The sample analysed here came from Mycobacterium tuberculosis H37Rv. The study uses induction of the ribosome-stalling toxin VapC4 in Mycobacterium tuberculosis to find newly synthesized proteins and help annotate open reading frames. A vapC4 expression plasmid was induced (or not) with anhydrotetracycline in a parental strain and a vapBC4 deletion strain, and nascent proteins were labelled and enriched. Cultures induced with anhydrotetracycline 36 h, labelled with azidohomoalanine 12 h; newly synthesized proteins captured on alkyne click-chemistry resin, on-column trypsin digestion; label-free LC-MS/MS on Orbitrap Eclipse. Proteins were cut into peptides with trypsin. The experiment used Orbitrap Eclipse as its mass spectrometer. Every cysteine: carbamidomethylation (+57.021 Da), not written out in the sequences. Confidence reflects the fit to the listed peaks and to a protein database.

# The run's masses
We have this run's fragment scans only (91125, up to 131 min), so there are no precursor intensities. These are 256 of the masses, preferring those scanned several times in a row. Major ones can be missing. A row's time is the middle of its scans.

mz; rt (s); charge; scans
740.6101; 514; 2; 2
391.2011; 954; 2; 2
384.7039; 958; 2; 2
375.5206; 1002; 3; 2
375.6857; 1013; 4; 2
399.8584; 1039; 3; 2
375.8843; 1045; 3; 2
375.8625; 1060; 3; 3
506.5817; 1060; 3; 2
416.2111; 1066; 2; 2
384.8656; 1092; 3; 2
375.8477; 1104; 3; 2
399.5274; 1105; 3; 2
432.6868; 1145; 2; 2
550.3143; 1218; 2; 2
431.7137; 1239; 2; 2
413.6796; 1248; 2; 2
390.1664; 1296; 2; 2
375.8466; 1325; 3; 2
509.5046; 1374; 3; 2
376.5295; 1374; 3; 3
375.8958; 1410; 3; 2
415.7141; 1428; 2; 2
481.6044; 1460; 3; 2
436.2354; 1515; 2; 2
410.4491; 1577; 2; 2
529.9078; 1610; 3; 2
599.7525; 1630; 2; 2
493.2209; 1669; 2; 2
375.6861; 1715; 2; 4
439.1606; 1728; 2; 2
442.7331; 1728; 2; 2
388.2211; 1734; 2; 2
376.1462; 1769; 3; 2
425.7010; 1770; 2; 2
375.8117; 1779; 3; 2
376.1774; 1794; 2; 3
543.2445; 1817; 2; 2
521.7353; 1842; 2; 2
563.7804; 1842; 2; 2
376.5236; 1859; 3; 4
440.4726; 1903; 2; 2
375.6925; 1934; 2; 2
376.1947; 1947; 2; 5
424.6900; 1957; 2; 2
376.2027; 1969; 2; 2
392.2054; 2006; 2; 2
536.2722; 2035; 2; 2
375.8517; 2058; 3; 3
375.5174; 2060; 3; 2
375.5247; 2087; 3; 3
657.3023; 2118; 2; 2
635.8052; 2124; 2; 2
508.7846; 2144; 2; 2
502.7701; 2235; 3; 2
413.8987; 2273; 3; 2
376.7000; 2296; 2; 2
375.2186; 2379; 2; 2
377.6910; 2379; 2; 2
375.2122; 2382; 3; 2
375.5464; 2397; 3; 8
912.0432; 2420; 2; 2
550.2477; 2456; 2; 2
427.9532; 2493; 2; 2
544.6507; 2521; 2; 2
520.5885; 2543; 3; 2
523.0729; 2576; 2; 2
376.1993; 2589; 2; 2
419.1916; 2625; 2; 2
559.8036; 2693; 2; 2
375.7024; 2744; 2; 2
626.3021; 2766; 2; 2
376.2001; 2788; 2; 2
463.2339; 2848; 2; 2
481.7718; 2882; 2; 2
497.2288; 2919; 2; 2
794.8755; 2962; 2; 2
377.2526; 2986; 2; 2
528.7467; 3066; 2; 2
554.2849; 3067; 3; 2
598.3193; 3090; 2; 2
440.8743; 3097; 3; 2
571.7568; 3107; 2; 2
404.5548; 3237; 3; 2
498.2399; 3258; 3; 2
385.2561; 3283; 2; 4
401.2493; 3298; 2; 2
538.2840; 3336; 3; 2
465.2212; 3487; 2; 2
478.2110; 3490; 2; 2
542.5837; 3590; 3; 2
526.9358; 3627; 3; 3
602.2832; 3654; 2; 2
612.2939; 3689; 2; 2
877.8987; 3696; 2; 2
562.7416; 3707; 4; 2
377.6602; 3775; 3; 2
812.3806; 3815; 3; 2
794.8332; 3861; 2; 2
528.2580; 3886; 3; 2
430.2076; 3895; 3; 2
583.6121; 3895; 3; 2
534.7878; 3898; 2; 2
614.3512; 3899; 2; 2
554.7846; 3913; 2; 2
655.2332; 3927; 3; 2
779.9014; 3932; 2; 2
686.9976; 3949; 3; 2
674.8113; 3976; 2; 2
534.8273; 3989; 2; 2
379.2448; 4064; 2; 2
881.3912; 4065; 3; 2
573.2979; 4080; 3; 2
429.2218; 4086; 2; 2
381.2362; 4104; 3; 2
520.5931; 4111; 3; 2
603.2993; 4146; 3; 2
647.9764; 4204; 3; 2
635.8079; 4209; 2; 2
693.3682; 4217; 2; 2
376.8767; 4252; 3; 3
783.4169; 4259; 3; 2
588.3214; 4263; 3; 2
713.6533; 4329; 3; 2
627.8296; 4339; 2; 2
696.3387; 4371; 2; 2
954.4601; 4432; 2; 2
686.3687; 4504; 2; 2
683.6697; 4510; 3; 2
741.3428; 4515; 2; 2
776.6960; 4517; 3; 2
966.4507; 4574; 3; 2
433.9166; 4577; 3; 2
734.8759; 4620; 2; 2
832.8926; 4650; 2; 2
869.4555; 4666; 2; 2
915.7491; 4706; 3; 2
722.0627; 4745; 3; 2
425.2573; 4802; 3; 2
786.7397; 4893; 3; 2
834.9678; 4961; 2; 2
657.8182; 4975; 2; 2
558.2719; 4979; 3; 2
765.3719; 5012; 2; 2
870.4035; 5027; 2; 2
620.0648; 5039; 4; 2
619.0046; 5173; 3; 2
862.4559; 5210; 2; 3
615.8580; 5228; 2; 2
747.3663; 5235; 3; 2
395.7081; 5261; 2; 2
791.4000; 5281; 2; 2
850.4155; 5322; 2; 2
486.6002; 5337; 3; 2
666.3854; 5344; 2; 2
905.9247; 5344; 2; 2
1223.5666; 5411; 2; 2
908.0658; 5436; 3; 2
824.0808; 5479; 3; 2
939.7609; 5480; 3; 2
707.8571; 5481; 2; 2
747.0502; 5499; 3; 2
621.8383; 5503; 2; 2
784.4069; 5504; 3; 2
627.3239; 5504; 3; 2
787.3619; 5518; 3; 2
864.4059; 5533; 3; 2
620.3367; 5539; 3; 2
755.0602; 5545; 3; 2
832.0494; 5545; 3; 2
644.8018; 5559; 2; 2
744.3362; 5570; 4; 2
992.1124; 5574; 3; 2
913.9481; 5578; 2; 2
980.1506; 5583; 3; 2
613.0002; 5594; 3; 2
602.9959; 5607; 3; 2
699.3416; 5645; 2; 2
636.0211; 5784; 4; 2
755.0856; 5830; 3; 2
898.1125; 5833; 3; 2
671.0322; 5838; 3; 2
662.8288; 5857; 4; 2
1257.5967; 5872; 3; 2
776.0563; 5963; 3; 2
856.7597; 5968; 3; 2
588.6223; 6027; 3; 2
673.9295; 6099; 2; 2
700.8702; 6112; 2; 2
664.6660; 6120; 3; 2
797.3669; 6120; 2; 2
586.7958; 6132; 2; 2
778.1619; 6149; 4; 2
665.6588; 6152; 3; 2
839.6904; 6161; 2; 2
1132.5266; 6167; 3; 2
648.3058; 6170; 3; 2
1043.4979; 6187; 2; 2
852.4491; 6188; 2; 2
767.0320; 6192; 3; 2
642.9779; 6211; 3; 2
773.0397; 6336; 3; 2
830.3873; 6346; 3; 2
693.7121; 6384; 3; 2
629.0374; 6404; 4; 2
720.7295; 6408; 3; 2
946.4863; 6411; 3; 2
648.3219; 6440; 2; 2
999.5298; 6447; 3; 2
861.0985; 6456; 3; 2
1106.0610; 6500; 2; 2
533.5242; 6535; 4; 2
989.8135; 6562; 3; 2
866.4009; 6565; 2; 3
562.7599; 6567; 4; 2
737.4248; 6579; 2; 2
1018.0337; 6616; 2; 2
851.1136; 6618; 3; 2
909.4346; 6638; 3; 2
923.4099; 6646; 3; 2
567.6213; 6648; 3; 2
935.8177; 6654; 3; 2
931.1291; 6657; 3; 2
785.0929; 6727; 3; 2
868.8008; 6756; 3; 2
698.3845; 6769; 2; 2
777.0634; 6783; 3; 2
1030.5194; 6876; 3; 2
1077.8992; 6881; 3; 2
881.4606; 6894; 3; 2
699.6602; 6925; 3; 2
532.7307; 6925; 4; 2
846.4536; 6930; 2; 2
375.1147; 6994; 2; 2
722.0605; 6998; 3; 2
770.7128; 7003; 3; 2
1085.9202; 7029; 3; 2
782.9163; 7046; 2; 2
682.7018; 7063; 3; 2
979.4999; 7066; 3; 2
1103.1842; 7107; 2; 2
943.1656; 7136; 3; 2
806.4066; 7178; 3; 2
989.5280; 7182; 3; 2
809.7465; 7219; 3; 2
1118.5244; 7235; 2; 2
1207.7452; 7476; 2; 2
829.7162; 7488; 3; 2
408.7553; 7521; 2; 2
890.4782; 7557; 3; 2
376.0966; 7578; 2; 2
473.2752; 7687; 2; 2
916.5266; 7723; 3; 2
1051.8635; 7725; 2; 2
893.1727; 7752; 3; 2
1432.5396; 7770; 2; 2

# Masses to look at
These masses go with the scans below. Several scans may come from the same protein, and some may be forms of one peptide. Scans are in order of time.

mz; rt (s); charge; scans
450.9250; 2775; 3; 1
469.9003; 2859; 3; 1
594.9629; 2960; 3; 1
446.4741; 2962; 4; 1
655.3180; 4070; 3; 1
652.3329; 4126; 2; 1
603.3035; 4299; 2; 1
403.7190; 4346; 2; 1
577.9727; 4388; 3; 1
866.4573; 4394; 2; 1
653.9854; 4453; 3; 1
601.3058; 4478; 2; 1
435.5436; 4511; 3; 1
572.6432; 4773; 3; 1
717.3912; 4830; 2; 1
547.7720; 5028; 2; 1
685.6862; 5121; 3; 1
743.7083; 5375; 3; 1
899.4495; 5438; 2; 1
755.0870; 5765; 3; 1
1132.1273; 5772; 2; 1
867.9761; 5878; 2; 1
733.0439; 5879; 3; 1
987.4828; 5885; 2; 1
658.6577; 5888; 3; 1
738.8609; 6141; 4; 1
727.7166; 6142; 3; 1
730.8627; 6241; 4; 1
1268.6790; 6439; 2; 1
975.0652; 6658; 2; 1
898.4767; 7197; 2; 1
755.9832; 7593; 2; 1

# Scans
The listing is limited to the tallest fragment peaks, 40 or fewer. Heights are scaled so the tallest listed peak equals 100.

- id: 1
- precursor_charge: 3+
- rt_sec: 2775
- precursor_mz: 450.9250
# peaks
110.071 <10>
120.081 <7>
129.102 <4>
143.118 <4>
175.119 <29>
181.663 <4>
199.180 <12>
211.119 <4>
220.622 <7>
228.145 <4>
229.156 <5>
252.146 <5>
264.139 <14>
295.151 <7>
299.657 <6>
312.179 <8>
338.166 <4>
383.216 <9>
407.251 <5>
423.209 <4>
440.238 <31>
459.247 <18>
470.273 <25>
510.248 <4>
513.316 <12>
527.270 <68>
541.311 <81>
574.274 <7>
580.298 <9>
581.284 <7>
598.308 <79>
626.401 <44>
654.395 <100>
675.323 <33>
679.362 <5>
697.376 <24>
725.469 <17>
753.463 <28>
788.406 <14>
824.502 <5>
Rank 1: ARIEAIVASGAHR
Confidence: 0.99
From: 5-methyltetrahydropteroyltriglutamate--homocysteine methyltransferase (metE, P9WK07)
Fragment matches:
- 110.071: imm H
- 175.119: y1
- 211.119: b2-17
- 220.622: y4^2
- 228.145: b2
- 264.139: y5^2
- 295.151: y2-17
- 299.657: y6^2
- 312.179: y2
- 383.216: y3
- 423.209: y4-17
- 440.238: y4
- 470.273: b4
- 510.248: y5-17
- 513.316: a5
- 527.270: y5
- 541.311: b5
- 580.298: y6-18
- 581.284: y6-17
- 598.308: y6
- 626.401: a6
- 654.395: b6
- 679.362: y7-18
- 697.376: y7
- 725.469: a7
- 753.463: b7
- 824.502: b8
Probably co-isolated: ILTDHFR, charge 2, m/z 451.25; its peaks: y3 459.247, y4 574.274, y5 675.323, y6 788.406

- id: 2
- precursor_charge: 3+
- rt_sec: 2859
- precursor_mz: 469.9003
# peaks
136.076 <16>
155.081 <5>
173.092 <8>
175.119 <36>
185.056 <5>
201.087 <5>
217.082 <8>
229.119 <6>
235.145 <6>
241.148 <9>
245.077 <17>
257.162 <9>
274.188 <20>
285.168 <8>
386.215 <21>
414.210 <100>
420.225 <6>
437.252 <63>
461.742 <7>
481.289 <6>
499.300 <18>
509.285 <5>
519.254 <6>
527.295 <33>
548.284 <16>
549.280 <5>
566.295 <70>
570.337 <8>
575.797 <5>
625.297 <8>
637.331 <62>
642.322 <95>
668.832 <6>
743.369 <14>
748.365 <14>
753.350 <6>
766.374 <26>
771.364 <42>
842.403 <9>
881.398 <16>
Rank 1: RAGEIDEAEYVR
Confidence: 0.99
From: 5-methyltetrahydropteroyltriglutamate--homocysteine methyltransferase (metE, P9WK07)
Fragment matches:
- 136.076: imm Y
- 173.092: int(EA-28)
- 175.119: y1
- 201.087: int(EA)
- 217.082: int(DE-28)
- 229.119: int(ID)
- 245.077: int(DE)
- 257.162: y2-17
- 274.188: y2
- 285.168: b3
- 386.215: a4
- 414.210: b4
- 420.225: y3-17
- 437.252: y3
- 499.300: a5
- 509.285: b5-18
- 527.295: b5
- 548.284: y4-18
- 566.295: y4
- 625.297: b6-17
- 637.331: y5
- 642.322: b6
- 743.369: a7
- 748.365: y6-18
- 753.350: b7-18
- 766.374: y6
- 771.364: b7
- 842.403: b8
- 881.398: y7

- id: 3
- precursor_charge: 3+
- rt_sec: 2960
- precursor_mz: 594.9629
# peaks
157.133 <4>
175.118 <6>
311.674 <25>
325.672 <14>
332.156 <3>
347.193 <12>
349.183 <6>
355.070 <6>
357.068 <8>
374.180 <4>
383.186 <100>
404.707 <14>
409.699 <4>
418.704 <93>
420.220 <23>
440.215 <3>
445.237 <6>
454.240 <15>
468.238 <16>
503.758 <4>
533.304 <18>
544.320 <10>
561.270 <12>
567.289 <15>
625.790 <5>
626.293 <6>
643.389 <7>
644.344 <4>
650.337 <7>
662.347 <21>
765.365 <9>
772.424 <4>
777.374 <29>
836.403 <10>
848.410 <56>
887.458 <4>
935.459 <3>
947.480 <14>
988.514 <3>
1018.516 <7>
Rank 1: ALRDGHDAVADEIASSR
Confidence: 0.99
From: 5-methyltetrahydropteroyltriglutamate--homocysteine methyltransferase (metE, P9WK07)
Fragment matches:
- 157.133: a2
- 175.118: y1
- 325.672: b6^2
- 332.156: y3-17
- 349.183: y3
- 374.180: b7-18^2
- 383.186: b7^2
- 409.699: b8-18^2
- 418.704: b8^2
- 420.220: y4
- 468.238: b9^2
- 503.758: b10^2
- 533.304: y5
- 561.270: b11^2
- 625.790: b12^2
- 626.293: b12^2+i
- 650.337: b6
- 662.347: y6
- 765.365: b7
- 777.374: y7
- 836.403: b8
- 848.410: y8
- 947.480: y9
- 1018.516: y10

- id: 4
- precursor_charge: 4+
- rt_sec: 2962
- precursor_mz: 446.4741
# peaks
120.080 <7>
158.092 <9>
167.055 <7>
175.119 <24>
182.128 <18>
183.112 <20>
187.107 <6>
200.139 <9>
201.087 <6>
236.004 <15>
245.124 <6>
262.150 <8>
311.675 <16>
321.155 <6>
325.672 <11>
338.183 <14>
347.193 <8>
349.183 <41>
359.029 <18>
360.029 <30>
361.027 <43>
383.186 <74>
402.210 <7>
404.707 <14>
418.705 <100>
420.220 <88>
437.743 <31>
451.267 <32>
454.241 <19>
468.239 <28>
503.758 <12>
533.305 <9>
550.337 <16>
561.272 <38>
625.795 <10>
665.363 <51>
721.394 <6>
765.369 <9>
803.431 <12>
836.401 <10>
Same neutral mass as scan 3, at another charge and at about the same time. The peaks in common include that scan's b9^2, b10^2, b11^2, b12^2, y1, y3, y4 and y5.
Rank 1: ALRDGHDAVADEIASSR
Confidence: 0.99
From: 5-methyltetrahydropteroyltriglutamate--homocysteine methyltransferase (metE, P9WK07)
Fragment matches:
- 158.092: y1-17
- 175.119: y1
- 245.124: y2-17
- 262.150: y2
- 325.672: b6^2
- 349.183: y3
- 383.186: b7^2
- 402.210: y4-18
- 418.705: b8^2
- 420.220: y4
- 468.239: b9^2
- 503.758: b10^2
- 533.305: y5
- 561.272: b11^2
- 625.795: b12^2
- 765.369: b7
- 836.401: b8

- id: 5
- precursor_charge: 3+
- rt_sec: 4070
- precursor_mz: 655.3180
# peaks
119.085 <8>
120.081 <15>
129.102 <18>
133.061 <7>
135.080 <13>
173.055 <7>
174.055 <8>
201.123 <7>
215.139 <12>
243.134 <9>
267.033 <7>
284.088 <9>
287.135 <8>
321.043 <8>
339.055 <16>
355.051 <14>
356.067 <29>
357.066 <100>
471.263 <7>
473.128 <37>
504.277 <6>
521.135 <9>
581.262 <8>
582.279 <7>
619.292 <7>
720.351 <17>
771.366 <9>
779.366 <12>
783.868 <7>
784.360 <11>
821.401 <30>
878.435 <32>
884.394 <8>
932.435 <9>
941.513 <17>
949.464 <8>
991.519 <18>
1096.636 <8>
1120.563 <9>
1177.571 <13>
Rank 1: QGTPNW[Trp->Kynurenin]VDLQTTDQSAAK
Confidence: 0.35
From: Putative glyoxylase CFP32 (cfp32, P9WIR3), if the peptide is right
Fragment matches:
- 129.102: y1-18
- 201.123: y2-17
- 287.135: b3
- 504.277: y5
- 720.351: y7
- 821.401: y8
- 884.394: b8-18
- 932.435: y9-17
- 949.464: y9
- 1177.571: y11

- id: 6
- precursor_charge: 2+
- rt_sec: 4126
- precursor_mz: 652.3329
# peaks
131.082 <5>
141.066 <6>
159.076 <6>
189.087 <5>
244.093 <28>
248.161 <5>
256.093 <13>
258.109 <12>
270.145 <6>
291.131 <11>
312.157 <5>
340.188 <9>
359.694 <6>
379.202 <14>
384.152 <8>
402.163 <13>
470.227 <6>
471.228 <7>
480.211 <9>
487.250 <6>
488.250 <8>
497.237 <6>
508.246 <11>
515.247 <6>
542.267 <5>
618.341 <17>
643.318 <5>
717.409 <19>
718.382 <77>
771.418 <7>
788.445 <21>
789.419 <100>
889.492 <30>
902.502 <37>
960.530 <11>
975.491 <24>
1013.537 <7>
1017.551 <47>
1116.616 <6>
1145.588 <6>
Rank 1: GTDQIAPLEMTK
Confidence: 0.99
From: 5-methyltetrahydropteroyltriglutamate--homocysteine methyltransferase (metE, P9WK07)
Fragment matches:
- 131.082: a2
- 141.066: b2-18
- 159.076: b2
- 244.093: int(DQ)
- 248.161: y2
- 256.093: b3-18
- 340.188: int(PLE)
- 359.694: y6^2
- 379.202: y3
- 384.152: b4-18
- 402.163: b4
- 471.228: int(PLEM)
- 487.250: a5
- 497.237: b5-18
- 508.246: y4
- 515.247: b5
- 718.382: y6
- 789.419: y7
- 902.502: y8
- 1013.537: y9-17
- 1145.588: y10
Probably co-isolated: TSVGATAVMVAAAR, charge 2, m/z 652.85; its peaks: b2 189.087, y6 618.341, y7 717.409, y8 788.445, y9 889.492, y10 960.530, y11 1017.551, y12 1116.616

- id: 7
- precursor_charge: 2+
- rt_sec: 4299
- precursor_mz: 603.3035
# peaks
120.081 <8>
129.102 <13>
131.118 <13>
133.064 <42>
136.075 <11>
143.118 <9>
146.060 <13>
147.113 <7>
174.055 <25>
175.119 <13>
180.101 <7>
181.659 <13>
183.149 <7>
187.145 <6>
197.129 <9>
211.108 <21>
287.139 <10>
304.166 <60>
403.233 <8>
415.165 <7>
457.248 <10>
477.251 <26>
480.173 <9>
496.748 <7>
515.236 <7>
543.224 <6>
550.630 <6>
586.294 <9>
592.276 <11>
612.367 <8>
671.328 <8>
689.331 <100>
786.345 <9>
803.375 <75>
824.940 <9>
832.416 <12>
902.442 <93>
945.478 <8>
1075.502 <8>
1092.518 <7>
Rank 1: LW[Trp->Kynurenin]VNPDCGLK
Confidence: 0.90
From: 5-methyltetrahydropteroyltriglutamate--homocysteine methyltransferase (metE, P9WK07)
Fragment matches:
- 129.102: y1-18
- 147.113: y1
- 304.166: b2
- 403.233: b3
- 477.251: y4
- 543.224: int(PDCGL)
- 592.276: y5
- 671.328: y6-18
- 689.331: y6
- 786.345: y7-17
- 803.375: y7
- 902.442: y8
- 1075.502: y9-17
- 1092.518: y9

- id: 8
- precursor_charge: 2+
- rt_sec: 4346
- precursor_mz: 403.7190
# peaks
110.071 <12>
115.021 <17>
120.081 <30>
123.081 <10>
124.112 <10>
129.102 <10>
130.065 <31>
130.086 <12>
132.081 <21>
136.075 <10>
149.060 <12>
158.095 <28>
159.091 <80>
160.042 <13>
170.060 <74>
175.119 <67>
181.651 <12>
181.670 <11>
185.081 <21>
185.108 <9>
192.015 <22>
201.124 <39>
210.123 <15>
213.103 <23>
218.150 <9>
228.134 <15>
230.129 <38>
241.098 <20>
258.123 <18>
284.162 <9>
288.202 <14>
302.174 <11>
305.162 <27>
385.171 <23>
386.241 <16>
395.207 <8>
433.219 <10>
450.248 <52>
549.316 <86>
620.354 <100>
Rank 1: WAVGAFR
Confidence: 0.99
From: 5-methyltetrahydropteroyltriglutamate--homocysteine methyltransferase (metE, P9WK07)
Fragment matches:
- 120.081: imm F
- 158.095: y1-17
- 159.091: imm W
- 175.119: y1
- 228.134: int(AVG)
- 230.129: a2
- 258.123: b2
- 305.162: y2-17
- 395.207: prec-17^2
- 433.219: y4-17
- 450.248: y4
- 549.316: y5
- 620.354: y6

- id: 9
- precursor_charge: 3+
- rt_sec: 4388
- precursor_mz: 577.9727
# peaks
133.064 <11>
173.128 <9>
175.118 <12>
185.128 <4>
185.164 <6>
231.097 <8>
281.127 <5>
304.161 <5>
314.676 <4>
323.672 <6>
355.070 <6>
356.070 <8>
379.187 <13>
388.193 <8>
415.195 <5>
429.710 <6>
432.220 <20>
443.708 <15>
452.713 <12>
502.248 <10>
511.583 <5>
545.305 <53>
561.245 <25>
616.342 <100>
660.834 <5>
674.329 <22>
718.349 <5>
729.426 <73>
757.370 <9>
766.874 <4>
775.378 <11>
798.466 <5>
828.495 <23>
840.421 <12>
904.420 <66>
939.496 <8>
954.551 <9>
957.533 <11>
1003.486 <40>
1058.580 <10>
Rank 1: M[Oxidation]RQEITEVIALQER
Confidence: 0.99
From: 5-methyltetrahydropteroyltriglutamate--homocysteine methyltransferase (metE, P9WK07)
Fragment matches:
- 175.118: y1
- 185.128: int(IA)
- 231.097: int(TE)
- 281.127: b4^2
- 304.161: y2
- 379.187: b6-18^2
- 388.193: b6^2
- 415.195: y3-17
- 432.220: y3
- 443.708: b7-18^2
- 452.713: b7^2
- 502.248: b8^2
- 545.305: y4
- 561.245: b4
- 616.342: y5
- 674.329: b5
- 729.426: y6
- 757.370: b6-18
- 775.378: b6
- 828.495: y7
- 840.421: b7-64
- 904.420: b7
- 939.496: b8-64
- 957.533: y8
- 1003.486: b8
- 1058.580: y9

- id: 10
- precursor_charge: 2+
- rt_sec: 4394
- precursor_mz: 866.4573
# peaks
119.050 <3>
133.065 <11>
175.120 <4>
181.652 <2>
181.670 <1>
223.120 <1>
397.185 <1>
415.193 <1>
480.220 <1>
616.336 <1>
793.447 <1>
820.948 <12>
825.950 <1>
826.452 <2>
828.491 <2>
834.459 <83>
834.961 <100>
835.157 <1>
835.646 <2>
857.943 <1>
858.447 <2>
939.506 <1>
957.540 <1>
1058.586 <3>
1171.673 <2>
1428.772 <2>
The same neutral mass as scan 9, at another charge and at about the same time. Recurring here: that scan's y1, y5, y7, y8 and y9.
Rank 1: M[Oxidation]RQEITEVIALQER
Confidence: 0.90
From: 5-methyltetrahydropteroyltriglutamate--homocysteine methyltransferase (metE, P9WK07)
Fragment matches:
- 175.120: y1
- 415.193: y3-17
- 616.336: y5
- 828.491: y7
- 834.459: prec-64^2
- 834.961: prec-64^2+i
- 857.943: prec-17^2
- 858.447: prec-17^2+i
- 957.540: y8
- 1058.586: y9
- 1171.673: y10
- 1428.772: b12

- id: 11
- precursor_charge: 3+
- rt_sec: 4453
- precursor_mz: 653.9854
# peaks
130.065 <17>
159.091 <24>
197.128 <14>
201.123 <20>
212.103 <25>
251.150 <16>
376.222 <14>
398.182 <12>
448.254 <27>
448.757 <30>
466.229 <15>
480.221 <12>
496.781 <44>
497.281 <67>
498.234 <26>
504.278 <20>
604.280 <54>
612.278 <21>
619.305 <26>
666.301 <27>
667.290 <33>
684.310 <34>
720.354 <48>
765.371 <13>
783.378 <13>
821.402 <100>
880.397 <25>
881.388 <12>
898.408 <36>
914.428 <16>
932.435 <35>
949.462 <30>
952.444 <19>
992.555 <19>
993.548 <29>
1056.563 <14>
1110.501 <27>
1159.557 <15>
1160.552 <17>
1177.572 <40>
Rank 1: QGTPNWVDLQTTDQSAAK
Confidence: 0.99
From: Putative glyoxylase CFP32 (cfp32, P9WIR3)
Fragment matches:
- 159.091: imm W
- 201.123: y2-17
- 212.103: int(PN)
- 376.222: y4
- 398.182: int(PNW)
- 466.229: y9-18^2
- 480.221: b5-18
- 498.234: b5
- 504.278: y5
- 612.278: int(PNWVD)
- 619.305: y6
- 666.301: b6-18
- 667.290: b6-17
- 684.310: b6
- 720.354: y7
- 765.371: b7-18
- 783.378: b7
- 821.402: y8
- 880.397: b8-18
- 881.388: b8-17
- 898.408: b8
- 932.435: y9-17
- 949.462: y9
- 1159.557: y11-18
- 1160.552: y11-17
- 1177.572: y11

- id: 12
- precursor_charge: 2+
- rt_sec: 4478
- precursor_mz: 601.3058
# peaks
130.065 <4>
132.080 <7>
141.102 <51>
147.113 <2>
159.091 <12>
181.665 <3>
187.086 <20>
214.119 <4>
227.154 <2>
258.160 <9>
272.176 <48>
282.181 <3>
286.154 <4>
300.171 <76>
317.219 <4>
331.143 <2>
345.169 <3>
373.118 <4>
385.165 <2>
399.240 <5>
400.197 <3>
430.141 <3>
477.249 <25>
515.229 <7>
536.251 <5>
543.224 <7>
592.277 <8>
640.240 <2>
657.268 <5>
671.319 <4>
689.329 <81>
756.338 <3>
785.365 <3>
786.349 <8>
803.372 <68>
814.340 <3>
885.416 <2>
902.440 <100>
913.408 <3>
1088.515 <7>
Against scan 7, the neutral mass is about 4.00 Da lighter. Shared peaks include scan 7's y1, y4, y5, y6, y7 and y8. Shifted by that mass: scan 7's b2 to 300.171, b3 to 399.240, y9 to 1088.515.
Rank 1: LWVNPDCGLK
Confidence: 0.99
From: 5-methyltetrahydropteroyltriglutamate--homocysteine methyltransferase (metE, P9WK07)
Fragment matches:
- 147.113: y1
- 159.091: imm W
- 214.119: int(VN)
- 258.160: int(WV-28)
- 272.176: a2
- 286.154: int(WV)
- 300.171: b2
- 317.219: y3
- 331.143: int(CGL)
- 345.169: y6^2
- 373.118: int(PDC)
- 399.240: b3
- 400.197: int(WVN)
- 430.141: int(PDCG)
- 477.249: y4
- 536.251: y9-17^2
- 543.224: int(PDCGL)
- 592.277: y5
- 671.319: y6-18
- 689.329: y6
- 785.365: y7-18
- 786.349: y7-17
- 803.372: y7
- 885.416: y8-17
- 902.440: y8
- 1088.515: y9

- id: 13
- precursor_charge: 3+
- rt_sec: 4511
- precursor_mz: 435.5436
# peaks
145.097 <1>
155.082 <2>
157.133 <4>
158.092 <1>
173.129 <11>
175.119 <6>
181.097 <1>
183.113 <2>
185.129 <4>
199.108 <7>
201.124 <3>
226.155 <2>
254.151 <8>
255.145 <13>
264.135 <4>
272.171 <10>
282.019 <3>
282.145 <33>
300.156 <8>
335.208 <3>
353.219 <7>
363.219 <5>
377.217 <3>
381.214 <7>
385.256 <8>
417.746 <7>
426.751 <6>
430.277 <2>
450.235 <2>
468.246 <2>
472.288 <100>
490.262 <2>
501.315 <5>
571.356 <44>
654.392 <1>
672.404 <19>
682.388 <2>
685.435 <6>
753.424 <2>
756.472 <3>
Rank 1: VPSAEEMADSLR
Confidence: 0.60
From: 5-methyltetrahydropteroyltriglutamate--homocysteine methyltransferase (metE, P9WK07), if the peptide is right
Fragment matches:
- 158.092: y1-17
- 175.119: y1
- 490.262: y4
Probably co-isolated: LALAAALAR, charge 2, m/z 435.28; its peaks: b2 185.129, y4 430.277, y5 501.315, y7 685.435, y8 756.472

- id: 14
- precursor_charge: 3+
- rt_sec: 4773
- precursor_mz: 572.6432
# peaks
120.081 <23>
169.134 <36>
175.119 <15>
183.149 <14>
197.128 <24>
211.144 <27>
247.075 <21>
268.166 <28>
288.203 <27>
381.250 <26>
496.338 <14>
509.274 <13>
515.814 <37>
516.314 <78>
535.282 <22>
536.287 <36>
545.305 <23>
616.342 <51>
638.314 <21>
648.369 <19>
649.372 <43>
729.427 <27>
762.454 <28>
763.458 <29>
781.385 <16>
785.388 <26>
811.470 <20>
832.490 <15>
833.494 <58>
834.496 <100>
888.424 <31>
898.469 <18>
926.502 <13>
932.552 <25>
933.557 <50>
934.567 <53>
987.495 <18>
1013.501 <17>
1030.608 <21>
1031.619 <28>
Relative to scan 9, this peptide measures about 15.99 Da lighter. Shared peaks include scan 9's y1, y4, y5 and y6. Moved by the same mass: scan 9's b7 to 888.424, b8 to 987.495.
Rank 1: MRQEITEVIALQER
Confidence: 0.90
From: 5-methyltetrahydropteroyltriglutamate--homocysteine methyltransferase (metE, P9WK07)
Fragment matches:
- 175.119: y1
- 545.305: y4
- 616.342: y5
- 729.427: y6
- 811.470: y7-17
- 888.424: b7
- 987.495: b8
Probably co-isolated: MDLFEYQAK, charge 2, m/z 572.77; its peaks: b2 247.075, y4 509.274, y5 638.314, y6 785.388, y7 898.469, y8 1013.501

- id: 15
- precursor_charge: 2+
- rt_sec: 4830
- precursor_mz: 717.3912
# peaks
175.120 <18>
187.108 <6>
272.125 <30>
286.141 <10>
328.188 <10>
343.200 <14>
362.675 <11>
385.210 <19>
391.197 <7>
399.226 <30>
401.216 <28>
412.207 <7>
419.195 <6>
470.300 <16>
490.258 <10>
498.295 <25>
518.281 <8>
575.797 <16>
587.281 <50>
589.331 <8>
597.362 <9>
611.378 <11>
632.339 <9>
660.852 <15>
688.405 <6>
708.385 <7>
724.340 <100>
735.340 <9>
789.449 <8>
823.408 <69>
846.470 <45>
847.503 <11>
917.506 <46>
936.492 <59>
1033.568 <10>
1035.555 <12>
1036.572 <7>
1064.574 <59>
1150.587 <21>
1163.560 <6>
Rank 1: LGLDVLVHGEPER
Confidence: 0.99
From: 5-methyltetrahydropteroyltriglutamate--homocysteine methyltransferase (metE, P9WK07)
Fragment matches:
- 175.120: y1
- 286.141: int(GLD)
- 328.188: int(LDV)
- 362.675: y6^2
- 385.210: int(GLDV)
- 399.226: b4
- 401.216: y3
- 412.207: y7^2
- 470.300: a5
- 498.295: b5
- 518.281: y9^2
- 575.797: y10^2
- 587.281: y5
- 611.378: b6
- 632.339: y11^2
- 660.852: y12^2
- 708.385: prec-18^2
- 724.340: y6
- 823.408: y7
- 847.503: b8
- 936.492: y8
- 1033.568: b10
- 1035.555: y9
- 1150.587: y10

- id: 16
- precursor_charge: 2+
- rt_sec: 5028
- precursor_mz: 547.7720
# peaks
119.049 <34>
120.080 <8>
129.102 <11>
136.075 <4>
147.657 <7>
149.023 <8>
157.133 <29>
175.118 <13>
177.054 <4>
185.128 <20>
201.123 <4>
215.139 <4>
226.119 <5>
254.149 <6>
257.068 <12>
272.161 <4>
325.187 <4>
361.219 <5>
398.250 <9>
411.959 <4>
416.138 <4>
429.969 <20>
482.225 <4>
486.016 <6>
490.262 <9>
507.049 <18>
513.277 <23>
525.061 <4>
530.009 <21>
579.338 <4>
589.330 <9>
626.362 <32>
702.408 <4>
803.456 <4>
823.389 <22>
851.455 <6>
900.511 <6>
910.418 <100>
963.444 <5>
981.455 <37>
Rank 1: no reliable match

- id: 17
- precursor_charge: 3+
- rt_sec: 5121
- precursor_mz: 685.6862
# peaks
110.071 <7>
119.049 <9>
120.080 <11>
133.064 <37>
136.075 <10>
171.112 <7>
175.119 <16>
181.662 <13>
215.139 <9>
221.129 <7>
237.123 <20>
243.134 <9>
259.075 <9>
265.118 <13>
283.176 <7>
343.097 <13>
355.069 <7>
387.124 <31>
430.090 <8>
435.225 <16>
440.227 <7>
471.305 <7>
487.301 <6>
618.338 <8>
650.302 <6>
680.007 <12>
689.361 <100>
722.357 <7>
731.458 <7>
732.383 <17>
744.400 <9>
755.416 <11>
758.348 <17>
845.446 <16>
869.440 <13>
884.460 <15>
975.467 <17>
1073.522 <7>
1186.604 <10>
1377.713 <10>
Rank 1: TRNVDEVTASLHNMVAAAR
Confidence: 0.90
From: 5-methyltetrahydropteroyltriglutamate--homocysteine methyltransferase (metE, P9WK07)
Fragment matches:
- 110.071: imm H
- 175.119: y1
- 435.225: y8^2
- 487.301: y5
- 618.338: y6
- 680.007: prec-17^3
- 732.383: y7
- 869.440: y8
- 1073.522: b10
- 1186.604: b11

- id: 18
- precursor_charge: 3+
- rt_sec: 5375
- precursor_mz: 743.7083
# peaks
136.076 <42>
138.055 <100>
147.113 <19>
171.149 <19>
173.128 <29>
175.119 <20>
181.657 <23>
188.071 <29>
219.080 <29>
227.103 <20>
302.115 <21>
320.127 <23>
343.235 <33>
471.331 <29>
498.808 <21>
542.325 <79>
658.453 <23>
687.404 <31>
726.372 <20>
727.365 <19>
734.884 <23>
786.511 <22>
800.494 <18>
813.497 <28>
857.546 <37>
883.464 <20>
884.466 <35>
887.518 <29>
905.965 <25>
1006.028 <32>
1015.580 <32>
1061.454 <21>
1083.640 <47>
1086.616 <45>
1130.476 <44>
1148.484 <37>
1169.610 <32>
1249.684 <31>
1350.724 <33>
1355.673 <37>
Rank 1: AM[Oxidation]TVEW[Dioxidation]ITYAQSLTDKPVK
Confidence: 0.85
From: 5-methyltetrahydropteroyltriglutamate--homocysteine methyltransferase (metE, P9WK07)
Fragment matches:
- 136.076: imm Y
- 147.113: y1
- 219.080: b2
- 302.115: b3-18
- 320.127: b3
- 343.235: y3
- 471.331: y4
- 687.404: y6
- 800.494: y7
- 887.518: y8
- 905.965: y15^2
- 1006.028: y17^2
- 1015.580: y9
- 1086.616: y10
- 1249.684: y11
- 1350.724: y12

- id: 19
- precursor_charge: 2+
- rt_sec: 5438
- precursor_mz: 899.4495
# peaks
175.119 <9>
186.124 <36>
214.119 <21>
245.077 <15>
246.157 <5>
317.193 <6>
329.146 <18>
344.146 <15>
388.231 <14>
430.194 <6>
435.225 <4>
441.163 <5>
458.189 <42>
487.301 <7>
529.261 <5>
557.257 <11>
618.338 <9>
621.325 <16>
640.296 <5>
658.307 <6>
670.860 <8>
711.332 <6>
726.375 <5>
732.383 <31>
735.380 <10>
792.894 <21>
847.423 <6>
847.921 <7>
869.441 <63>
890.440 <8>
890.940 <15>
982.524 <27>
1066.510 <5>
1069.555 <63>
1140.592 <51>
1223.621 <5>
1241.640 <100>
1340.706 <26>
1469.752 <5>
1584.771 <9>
Compared with scan 17, this peptide measures about 257.15 Da lighter. Shared peaks include scan 17's y1, y5, y6, y7, y8 and y8^2.
Rank 1: NVDEVTASLHNMVAAAR
Confidence: 0.99
From: 5-methyltetrahydropteroyltriglutamate--homocysteine methyltransferase (metE, P9WK07)
Fragment matches:
- 175.119: y1
- 186.124: a2
- 214.119: b2
- 245.077: int(DE)
- 246.157: y2
- 317.193: y3
- 329.146: b3
- 344.146: int(VDE)
- 388.231: y4
- 430.194: a4
- 435.225: y8^2
- 441.163: b4-17
- 458.189: b4
- 487.301: y5
- 529.261: a5
- 557.257: b5
- 618.338: y6
- 621.325: y12^2
- 640.296: b6-18
- 658.307: b6
- 670.860: y13^2
- 711.332: b7-18
- 726.375: y14-18^2
- 732.383: y7
- 735.380: y14^2
- 792.894: y15^2
- 869.441: y8
- 890.440: prec-18^2
- 890.940: prec-17^2
- 982.524: y9
- 1066.510: b10
- 1069.555: y10
- 1140.592: y11
- 1223.621: y12-18
- 1241.640: y12
- 1340.706: y13
- 1469.752: y14
- 1584.771: y15

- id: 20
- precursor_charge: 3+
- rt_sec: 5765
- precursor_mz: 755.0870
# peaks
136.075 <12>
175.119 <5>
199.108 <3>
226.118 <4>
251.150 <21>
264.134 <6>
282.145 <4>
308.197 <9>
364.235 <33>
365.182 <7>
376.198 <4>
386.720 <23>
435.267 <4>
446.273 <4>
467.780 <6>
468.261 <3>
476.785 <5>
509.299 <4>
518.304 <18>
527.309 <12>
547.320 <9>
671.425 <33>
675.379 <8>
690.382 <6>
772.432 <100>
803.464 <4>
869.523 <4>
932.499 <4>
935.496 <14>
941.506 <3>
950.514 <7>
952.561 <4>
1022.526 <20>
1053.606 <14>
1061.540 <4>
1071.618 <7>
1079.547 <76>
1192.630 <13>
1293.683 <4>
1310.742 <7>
Rank 1: LHLPPLPTTTIGSYPQTSAIR
Confidence: 0.99
From: 5-methyltetrahydropteroyltriglutamate--homocysteine methyltransferase (metE, P9WK07)
Fragment matches:
- 136.075: imm Y
- 175.119: y1
- 199.108: int(PT)
- 226.118: int(PQ)
- 251.150: b2
- 308.197: int(LPP)
- 364.235: b3
- 386.720: y7^2
- 435.267: b8^2
- 446.273: y4
- 476.785: b9-18^2
- 527.309: b10-18^2
- 547.320: y5
- 671.425: b6
- 675.379: y6
- 772.432: y7
- 869.523: b8
- 935.496: y8
- 941.506: y18-18^2
- 950.514: y18^2
- 952.561: b9-18
- 1022.526: y9
- 1053.606: b10-18
- 1061.540: y10-18
- 1071.618: b10
- 1079.547: y10
- 1192.630: y11
- 1293.683: y12
- 1310.742: b13-18

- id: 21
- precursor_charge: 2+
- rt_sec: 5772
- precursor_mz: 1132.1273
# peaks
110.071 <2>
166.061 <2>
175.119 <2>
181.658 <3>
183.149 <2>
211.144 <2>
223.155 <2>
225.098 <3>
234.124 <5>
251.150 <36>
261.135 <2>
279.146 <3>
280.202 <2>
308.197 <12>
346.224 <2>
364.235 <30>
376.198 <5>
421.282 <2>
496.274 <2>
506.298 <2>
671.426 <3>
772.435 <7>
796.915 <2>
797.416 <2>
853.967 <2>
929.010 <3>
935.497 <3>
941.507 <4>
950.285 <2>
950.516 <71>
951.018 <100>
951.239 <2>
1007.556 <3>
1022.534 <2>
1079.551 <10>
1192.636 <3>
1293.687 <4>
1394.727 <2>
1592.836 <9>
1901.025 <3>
Same neutral mass as scan 20, at another charge and at about the same time. The peaks in common include scan 20's y1, y7, y8, y9, y10, y11, y12 and y18^2.
Rank 1: LHLPPLPTTTIGSYPQTSAIR
Confidence: 0.99
From: 5-methyltetrahydropteroyltriglutamate--homocysteine methyltransferase (metE, P9WK07)
Fragment matches:
- 110.071: imm H
- 175.119: y1
- 183.149: int(LP-28)
- 211.144: int(LP)
- 223.155: a2
- 251.150: b2
- 308.197: int(LPP)
- 346.224: b3-18
- 364.235: b3
- 421.282: int(LPPL)
- 506.298: int(PPLPT)
- 671.426: b6
- 772.435: y7
- 796.915: y15^2
- 797.416: y15^2+i
- 935.497: y8
- 941.507: y18-18^2
- 950.516: y18^2
- 951.018: y18^2+i
- 1022.534: y9
- 1079.551: y10
- 1192.636: y11
- 1293.687: y12
- 1394.727: y13
- 1592.836: y15

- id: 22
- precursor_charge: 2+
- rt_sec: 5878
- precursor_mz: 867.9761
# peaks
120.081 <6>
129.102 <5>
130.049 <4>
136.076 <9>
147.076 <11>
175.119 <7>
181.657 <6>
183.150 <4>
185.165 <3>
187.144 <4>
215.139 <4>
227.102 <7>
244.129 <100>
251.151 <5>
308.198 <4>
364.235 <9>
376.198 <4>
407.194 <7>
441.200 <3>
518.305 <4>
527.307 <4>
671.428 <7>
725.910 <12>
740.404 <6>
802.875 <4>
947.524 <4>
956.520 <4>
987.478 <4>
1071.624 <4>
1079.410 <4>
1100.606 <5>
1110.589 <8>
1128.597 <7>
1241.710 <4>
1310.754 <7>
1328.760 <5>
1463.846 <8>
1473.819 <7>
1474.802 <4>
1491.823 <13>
Relative to scan 20, this peptide measures about 528.30 Da lighter. The peaks in common include that scan's b2, b3, b6 and b10. Moved by the same mass: that scan's y6 to 147.076 (y1 here), y7 to 244.129 (y2 here), y8 to 407.194 (y3 here).
Rank 1: LHLPPLPTTTIGSYPQ
Confidence: 0.99
From: 5-methyltetrahydropteroyltriglutamate--homocysteine methyltransferase (metE, P9WK07)
Fragment matches:
- 130.049: y1-17
- 136.076: imm Y
- 147.076: y1
- 187.144: int(TI-28)
- 215.139: int(TI)
- 227.102: y2-17
- 244.129: y2
- 251.151: b2
- 308.198: int(LPP)
- 364.235: b3
- 407.194: y3
- 527.307: b10-18^2
- 671.428: b6
- 1071.624: b10
- 1310.754: b13-18
- 1328.760: b13
- 1473.819: b14-18
- 1491.823: b14

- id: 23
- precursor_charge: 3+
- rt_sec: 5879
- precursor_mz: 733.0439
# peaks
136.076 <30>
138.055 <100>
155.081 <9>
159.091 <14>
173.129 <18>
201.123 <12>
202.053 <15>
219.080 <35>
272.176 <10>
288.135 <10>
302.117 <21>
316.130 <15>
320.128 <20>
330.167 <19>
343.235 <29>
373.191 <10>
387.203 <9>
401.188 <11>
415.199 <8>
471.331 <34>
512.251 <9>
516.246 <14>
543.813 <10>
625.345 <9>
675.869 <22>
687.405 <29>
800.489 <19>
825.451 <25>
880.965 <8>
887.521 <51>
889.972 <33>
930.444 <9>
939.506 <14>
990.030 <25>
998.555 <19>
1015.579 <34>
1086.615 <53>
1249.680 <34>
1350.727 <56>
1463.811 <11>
Against scan 18, the neutral mass is about 31.99 Da lighter. The peaks in common include scan 18's y4, y6, y7, y8, y9, y10, y11 and y12. Shifted by that mass, divided by the ion's charge: scan 18's y15^2 to 889.972, y17^2 to 990.030.
Rank 1: AM[Oxidation]TVEWITYAQSLTDKPVK
Confidence: 0.99
From: 5-methyltetrahydropteroyltriglutamate--homocysteine methyltransferase (metE, P9WK07)
Fragment matches:
- 136.076: imm Y
- 155.081: b2-64
- 159.091: imm W
- 173.129: int(TV-28)
- 201.123: int(TV)
- 219.080: b2
- 288.135: int(EW-28)
- 302.117: b3-18
- 316.130: int(EW)
- 320.128: b3
- 330.167: int(TVE)
- 343.235: y3
- 401.188: b4-18
- 415.199: int(VEW)
- 471.331: y4
- 516.246: int(TVEW)
- 543.813: y10^2
- 625.345: y11^2
- 675.869: y12^2
- 687.405: y6
- 800.489: y7
- 825.451: y14^2
- 880.965: y15-18^2
- 887.521: y8
- 889.972: y15^2
- 930.444: b8-18
- 939.506: y16^2
- 990.030: y17^2
- 998.555: y9-17
- 1015.579: y9
- 1086.615: y10
- 1249.680: y11
- 1350.727: y12
- 1463.811: y13

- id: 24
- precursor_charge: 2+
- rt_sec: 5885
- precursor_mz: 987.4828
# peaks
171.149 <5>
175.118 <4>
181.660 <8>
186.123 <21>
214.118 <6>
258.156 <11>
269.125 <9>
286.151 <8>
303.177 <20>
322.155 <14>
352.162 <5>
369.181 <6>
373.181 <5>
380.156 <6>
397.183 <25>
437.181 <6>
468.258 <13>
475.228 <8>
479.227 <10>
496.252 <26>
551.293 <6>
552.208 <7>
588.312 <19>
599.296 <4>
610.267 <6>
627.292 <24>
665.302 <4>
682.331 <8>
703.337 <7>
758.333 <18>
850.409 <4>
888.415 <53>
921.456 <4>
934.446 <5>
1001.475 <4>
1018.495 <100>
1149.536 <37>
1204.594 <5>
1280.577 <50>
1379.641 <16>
Rank 1: VVPGGGQVMMPAFDIGDAGR
Confidence: 0.99
From: Putative glyoxylase CFP32 (cfp32, P9WIR3)
Fragment matches:
- 171.149: a2
- 175.118: y1
- 269.125: int(PGGG)
- 286.151: y3-17
- 303.177: y3
- 397.183: int(PGGGQ)
- 475.228: y5
- 496.252: int(PGGGQV)
- 588.312: y6
- 703.337: y7
- 850.409: y8
- 888.415: y18^2
- 921.456: y9
- 1001.475: y10-17
- 1018.495: y10
- 1149.536: y11
- 1280.577: y12
- 1379.641: y13

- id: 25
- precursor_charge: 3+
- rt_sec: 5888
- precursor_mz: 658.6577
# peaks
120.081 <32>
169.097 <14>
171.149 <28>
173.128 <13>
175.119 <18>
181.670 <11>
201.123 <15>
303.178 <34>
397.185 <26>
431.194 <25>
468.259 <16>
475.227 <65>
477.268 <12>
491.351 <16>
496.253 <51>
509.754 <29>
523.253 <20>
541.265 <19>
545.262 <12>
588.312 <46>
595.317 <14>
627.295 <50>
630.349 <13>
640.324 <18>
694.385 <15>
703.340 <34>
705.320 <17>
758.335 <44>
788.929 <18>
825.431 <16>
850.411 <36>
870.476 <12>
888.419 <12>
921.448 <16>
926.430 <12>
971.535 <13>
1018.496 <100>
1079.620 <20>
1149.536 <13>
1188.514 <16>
Same neutral mass as scan 24, at another charge and at about the same time. The peaks in common include that scan's y5, y6, y7, y8, y9, y10, y11 and y18^2.
Rank 1: VVPGGGQVMMPAFDIGDAGR
Confidence: 0.99
From: Putative glyoxylase CFP32 (cfp32, P9WIR3)
Fragment matches:
- 120.081: imm F
- 169.097: int(PA)
- 171.149: a2
- 175.119: y1
- 303.178: y3
- 397.185: int(PGGGQ)
- 431.194: int(PAFD)
- 475.227: y5
- 496.253: int(PGGGQV)
- 509.754: y10^2
- 588.312: y6
- 595.317: b7
- 694.385: b8
- 703.340: y7
- 825.431: b9
- 850.411: y8
- 888.419: y18^2
- 921.448: y9
- 1018.496: y10
- 1149.536: y11

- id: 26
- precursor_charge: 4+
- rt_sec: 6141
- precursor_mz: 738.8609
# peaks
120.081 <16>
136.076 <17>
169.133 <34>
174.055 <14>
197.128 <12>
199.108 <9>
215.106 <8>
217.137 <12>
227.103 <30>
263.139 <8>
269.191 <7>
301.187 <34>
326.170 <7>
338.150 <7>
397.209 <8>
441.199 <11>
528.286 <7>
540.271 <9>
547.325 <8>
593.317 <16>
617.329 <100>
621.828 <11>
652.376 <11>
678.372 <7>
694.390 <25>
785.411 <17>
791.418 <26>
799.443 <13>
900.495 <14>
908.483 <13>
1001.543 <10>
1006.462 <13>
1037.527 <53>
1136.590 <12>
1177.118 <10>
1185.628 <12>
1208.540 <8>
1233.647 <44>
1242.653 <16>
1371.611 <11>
Rank 1: W[Dioxidation]FDTNYHYLVPEIGPSTTFTLHPGK
Confidence: 0.35
From: 5-methyltetrahydropteroyltriglutamate--homocysteine methyltransferase (metE, P9WK07), if the peptide is right
Fragment matches:
- 120.081: imm F
- 136.076: imm Y
- 301.187: y3
- 326.170: int(VPE)
- 338.150: a2
- 397.209: int(PEIG)
- 593.317: y11^2
- 621.828: y12^2
- 652.376: y6
- 678.372: y13^2
- 791.418: y15^2
- 799.443: y7
- 900.495: y8
- 1001.543: y9
- 1185.628: y11
- 1242.653: y12
- 1371.611: b10

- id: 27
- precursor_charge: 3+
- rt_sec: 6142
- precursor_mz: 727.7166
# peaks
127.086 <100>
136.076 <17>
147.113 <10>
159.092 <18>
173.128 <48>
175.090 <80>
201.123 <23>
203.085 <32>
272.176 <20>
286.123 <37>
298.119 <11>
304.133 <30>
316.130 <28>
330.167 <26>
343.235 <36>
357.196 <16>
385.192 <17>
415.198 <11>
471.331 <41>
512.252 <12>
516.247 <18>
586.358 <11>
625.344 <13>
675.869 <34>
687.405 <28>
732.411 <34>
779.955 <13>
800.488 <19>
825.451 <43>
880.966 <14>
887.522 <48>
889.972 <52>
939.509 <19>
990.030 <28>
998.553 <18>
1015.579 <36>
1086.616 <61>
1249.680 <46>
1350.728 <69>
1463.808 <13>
Relative to scan 23, the neutral mass is about 15.98 Da lighter. The peaks in common include scan 23's y11^2, y12, y12^2, y13, y14^2, y15^2, y16^2 and y17^2.
Rank 1: AMTVEWITYAQSLTDKPVK
Confidence: 0.99
From: 5-methyltetrahydropteroyltriglutamate--homocysteine methyltransferase (metE, P9WK07)
Fragment matches:
- 136.076: imm Y
- 147.113: y1
- 159.092: imm W
- 173.128: int(TV-28)
- 175.090: a2
- 201.123: int(TV)
- 203.085: b2
- 286.123: b3-18
- 298.119: int(EW-18)
- 304.133: b3
- 316.130: int(EW)
- 330.167: int(TVE)
- 343.235: y3
- 385.192: b4-18
- 415.198: int(VEW)
- 471.331: y4
- 516.247: int(TVEW)
- 586.358: y5
- 625.344: y11^2
- 675.869: y12^2
- 687.405: y6
- 732.411: y13^2
- 800.488: y7
- 825.451: y14^2
- 880.966: y15-18^2
- 887.522: y8
- 889.972: y15^2
- 939.509: y16^2
- 990.030: y17^2
- 998.553: y9-17
- 1015.579: y9
- 1086.616: y10
- 1249.680: y11
- 1350.728: y12
- 1463.808: y13

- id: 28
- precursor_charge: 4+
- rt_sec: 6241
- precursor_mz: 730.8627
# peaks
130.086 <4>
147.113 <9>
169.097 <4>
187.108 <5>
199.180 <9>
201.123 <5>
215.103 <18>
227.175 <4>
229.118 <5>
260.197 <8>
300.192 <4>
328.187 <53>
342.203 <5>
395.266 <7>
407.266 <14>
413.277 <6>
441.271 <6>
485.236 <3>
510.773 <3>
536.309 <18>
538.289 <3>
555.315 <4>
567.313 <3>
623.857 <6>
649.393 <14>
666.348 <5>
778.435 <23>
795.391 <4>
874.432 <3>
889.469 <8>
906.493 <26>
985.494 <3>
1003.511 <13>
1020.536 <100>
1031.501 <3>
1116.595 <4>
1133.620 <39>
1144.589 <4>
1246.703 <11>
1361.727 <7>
Rank 1: WFDTNYHYLVPEIGPSTTFTLHPGK
Confidence: 0.60
From: 5-methyltetrahydropteroyltriglutamate--homocysteine methyltransferase (metE, P9WK07), if the peptide is right
Fragment matches:
- 130.086: y1-17
- 147.113: y1
- 187.108: y2-17
Probably co-isolated: VDLLNQEIEFLK, charge 2, m/z 730.90; its peaks: b2 215.103, y2 260.197, b3 328.187, y3 407.266, b4 441.271, y4 536.309, b5 555.315, y5 649.393, y6 778.435, y7 906.493, y8 1020.536, y9 1133.620, y10 1246.703, y11 1361.727

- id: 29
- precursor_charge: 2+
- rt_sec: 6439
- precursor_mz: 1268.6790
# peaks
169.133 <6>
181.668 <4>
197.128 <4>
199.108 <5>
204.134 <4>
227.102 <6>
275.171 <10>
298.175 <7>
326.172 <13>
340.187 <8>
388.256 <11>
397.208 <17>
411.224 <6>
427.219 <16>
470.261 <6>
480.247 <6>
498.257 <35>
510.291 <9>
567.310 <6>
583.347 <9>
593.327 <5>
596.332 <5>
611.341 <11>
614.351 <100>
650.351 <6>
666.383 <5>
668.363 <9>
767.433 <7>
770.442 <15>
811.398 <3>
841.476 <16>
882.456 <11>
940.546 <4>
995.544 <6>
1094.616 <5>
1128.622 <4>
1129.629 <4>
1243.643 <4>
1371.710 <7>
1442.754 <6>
Rank 1: TPVEAIGVDLVAGADTSVAGVPELAGK
Confidence: 0.99
From: 5-methyltetrahydropteroyltriglutamate--homocysteine methyltransferase (metE, P9WK07)
Fragment matches:
- 169.133: int(PV-28)
- 197.128: int(PV)
- 199.108: b2
- 204.134: y2
- 227.102: int(PE)
- 275.171: y3
- 298.175: b3
- 326.172: int(PVE)
- 340.187: int(PEL)
- 388.256: y4
- 397.208: int(PVEA)
- 411.224: int(PELA)
- 427.219: b4
- 470.261: a5
- 480.247: b5-18
- 498.257: b5
- 510.291: int(PVEAI)
- 567.310: int(PVEAIG)
- 583.347: a6
- 593.327: b6-18
- 611.341: b6
- 614.351: y6
- 650.351: b7-18
- 668.363: b7
- 767.433: b8
- 770.442: y8
- 841.476: y9
- 882.456: b9
- 940.546: y10
- 995.544: b10
- 1094.616: b11
- 1128.622: y12
- 1129.629: y12+i
- 1243.643: y13
- 1371.710: y15
- 1442.754: y16

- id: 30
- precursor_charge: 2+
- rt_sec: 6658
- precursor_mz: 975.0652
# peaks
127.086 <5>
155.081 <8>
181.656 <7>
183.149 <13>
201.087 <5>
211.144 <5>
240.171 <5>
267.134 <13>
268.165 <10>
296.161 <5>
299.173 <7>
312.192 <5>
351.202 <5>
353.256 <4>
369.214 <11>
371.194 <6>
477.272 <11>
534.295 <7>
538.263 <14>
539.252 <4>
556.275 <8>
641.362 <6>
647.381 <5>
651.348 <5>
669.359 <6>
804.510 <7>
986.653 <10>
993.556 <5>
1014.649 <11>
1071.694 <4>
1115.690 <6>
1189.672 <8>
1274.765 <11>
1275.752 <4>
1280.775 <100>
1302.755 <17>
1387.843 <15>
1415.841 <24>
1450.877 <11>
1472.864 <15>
Rank 1: EALGQGIPARPVIIGPITF
Confidence: 0.99
From: 5-methyltetrahydropteroyltriglutamate--homocysteine methyltransferase (metE, P9WK07)
Fragment matches:
- 127.086: int(GP-28)
- 155.081: int(GP)
- 183.149: int(IP-28)
- 201.087: b2
- 211.144: int(IP)
- 267.134: y2
- 268.165: int(GIP)
- 296.161: b3-18
- 299.173: int(LGQ)
- 312.192: int(PIT)
- 369.214: int(GPIT)
- 371.194: b4
- 477.272: y4
- 534.295: y5
- 538.263: b6-18
- 539.252: b6-17
- 556.275: b6
- 641.362: a7
- 647.381: y6
- 651.348: b7-18
- 669.359: b7
- 993.556: b10
- 1189.672: b12
- 1274.765: a13
- 1280.775: y12
- 1302.755: b13
- 1387.843: a14
- 1415.841: b14
- 1450.877: y14
- 1472.864: b15

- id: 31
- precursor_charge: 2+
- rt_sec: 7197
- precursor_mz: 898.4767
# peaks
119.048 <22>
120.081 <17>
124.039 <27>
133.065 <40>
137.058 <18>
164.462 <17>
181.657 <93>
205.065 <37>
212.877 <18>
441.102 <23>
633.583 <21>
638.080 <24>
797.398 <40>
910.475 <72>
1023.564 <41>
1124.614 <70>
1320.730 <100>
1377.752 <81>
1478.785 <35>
Rank 1: GM[Oxidation]LTGPVTILAW[Dioxidation]SFVR
Confidence: 0.80
From: 5-methyltetrahydropteroyltriglutamate--homocysteine methyltransferase (metE, P9WK07), if the peptide is right
Fragment matches:
- 120.081: imm F
- 205.065: b2
- 797.398: y6
- 910.475: y7
- 1023.564: y8
- 1124.614: y9
- 1320.730: y11
- 1377.752: y12
- 1478.785: y13

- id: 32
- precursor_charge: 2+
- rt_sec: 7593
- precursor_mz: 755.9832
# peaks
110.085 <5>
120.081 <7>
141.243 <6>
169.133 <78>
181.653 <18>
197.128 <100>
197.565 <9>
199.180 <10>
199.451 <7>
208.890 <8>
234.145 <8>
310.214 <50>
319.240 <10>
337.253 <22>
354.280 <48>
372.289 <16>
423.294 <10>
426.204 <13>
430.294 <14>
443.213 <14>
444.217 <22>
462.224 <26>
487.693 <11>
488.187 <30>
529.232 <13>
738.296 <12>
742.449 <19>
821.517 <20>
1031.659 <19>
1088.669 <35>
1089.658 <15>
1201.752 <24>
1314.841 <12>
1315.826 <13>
Rank 1: PVIIGPITFLLLSK
Confidence: 0.90
From: 5-methyltetrahydropteroyltriglutamate--homocysteine methyltransferase (metE, P9WK07)
Fragment matches:
- 120.081: imm F
- 169.133: a2
- 197.128: b2
- 234.145: y2
- 310.214: b3
- 423.294: b4
- 821.517: y7
- 1031.659: y9
- 1088.669: y10
- 1201.752: y11
- 1314.841: y12

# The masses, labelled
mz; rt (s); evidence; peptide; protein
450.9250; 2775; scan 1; ARIEAIVASGAHR; metE
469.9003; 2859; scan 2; RAGEIDEAEYVR; metE
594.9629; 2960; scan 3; ALRDGHDAVADEIASSR; metE
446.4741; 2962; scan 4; ALRDGHDAVADEIASSR; metE
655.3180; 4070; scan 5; QGTPNW[Trp->Kynurenin]VDLQTTDQSAAK (only a guess); cfp32, if the peptide is right
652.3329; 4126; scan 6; GTDQIAPLEMTK; metE
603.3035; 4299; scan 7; LW[Trp->Kynurenin]VNPDCGLK; metE
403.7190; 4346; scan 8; WAVGAFR; metE
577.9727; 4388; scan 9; M[Oxidation]RQEITEVIALQER; metE
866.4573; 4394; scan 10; M[Oxidation]RQEITEVIALQER; metE
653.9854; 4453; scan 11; QGTPNWVDLQTTDQSAAK; cfp32
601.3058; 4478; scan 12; LWVNPDCGLK; metE
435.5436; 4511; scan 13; VPSAEEMADSLR (uncertain); metE, if the peptide is right
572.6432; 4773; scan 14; MRQEITEVIALQER; metE
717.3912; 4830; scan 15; LGLDVLVHGEPER; metE
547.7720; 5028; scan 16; unlabelled; -
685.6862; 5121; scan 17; TRNVDEVTASLHNMVAAAR; metE
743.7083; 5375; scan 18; AM[Oxidation]TVEW[Dioxidation]ITYAQSLTDKPVK; metE
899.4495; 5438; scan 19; NVDEVTASLHNMVAAAR; metE
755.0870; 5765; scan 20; LHLPPLPTTTIGSYPQTSAIR; metE
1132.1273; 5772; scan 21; LHLPPLPTTTIGSYPQTSAIR; metE
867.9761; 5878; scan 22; LHLPPLPTTTIGSYPQ; metE
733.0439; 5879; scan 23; AM[Oxidation]TVEWITYAQSLTDKPVK; metE
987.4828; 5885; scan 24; VVPGGGQVMMPAFDIGDAGR; cfp32
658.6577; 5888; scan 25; VVPGGGQVMMPAFDIGDAGR; cfp32
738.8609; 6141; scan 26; W[Dioxidation]FDTNYHYLVPEIGPSTTFTLHPGK (only a guess); metE, if the peptide is right
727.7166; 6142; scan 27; AMTVEWITYAQSLTDKPVK; metE
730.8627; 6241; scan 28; WFDTNYHYLVPEIGPSTTFTLHPGK (uncertain); metE, if the peptide is right
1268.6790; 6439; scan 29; TPVEAIGVDLVAGADTSVAGVPELAGK; metE
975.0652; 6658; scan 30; EALGQGIPARPVIIGPITF; metE
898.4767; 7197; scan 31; GM[Oxidation]LTGPVTILAW[Dioxidation]SFVR (uncertain); metE, if the peptide is right
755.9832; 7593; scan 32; PVIIGPITFLLLSK; metE

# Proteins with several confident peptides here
- Scans 1, 2, 3, 4, 6, 7, 8, 9, 10, 12, 14, 15, 17, 18, 19, 20, 21, 22, 23, 27, 29, 30 and 32: 16 peptides of 5-methyltetrahydropteroyltriglutamate--homocysteine methyltransferase (metE, P9WK07). These scans cover residues 107-118, 150-173, 261-287, 366-382, 401-413, 427-447, 454-465, 467-493, 537-555, 626-632 and 726-754 of its 759 residues. Scans 13, 26, 28 and 31 may belong here too.
- Scans 11, 24 and 25: 2 peptides of Putative glyoxylase CFP32 (cfp32, P9WIR3). These scans cover residues 9-26 and 93-112 of its 261 residues. Scan 5 may belong here too.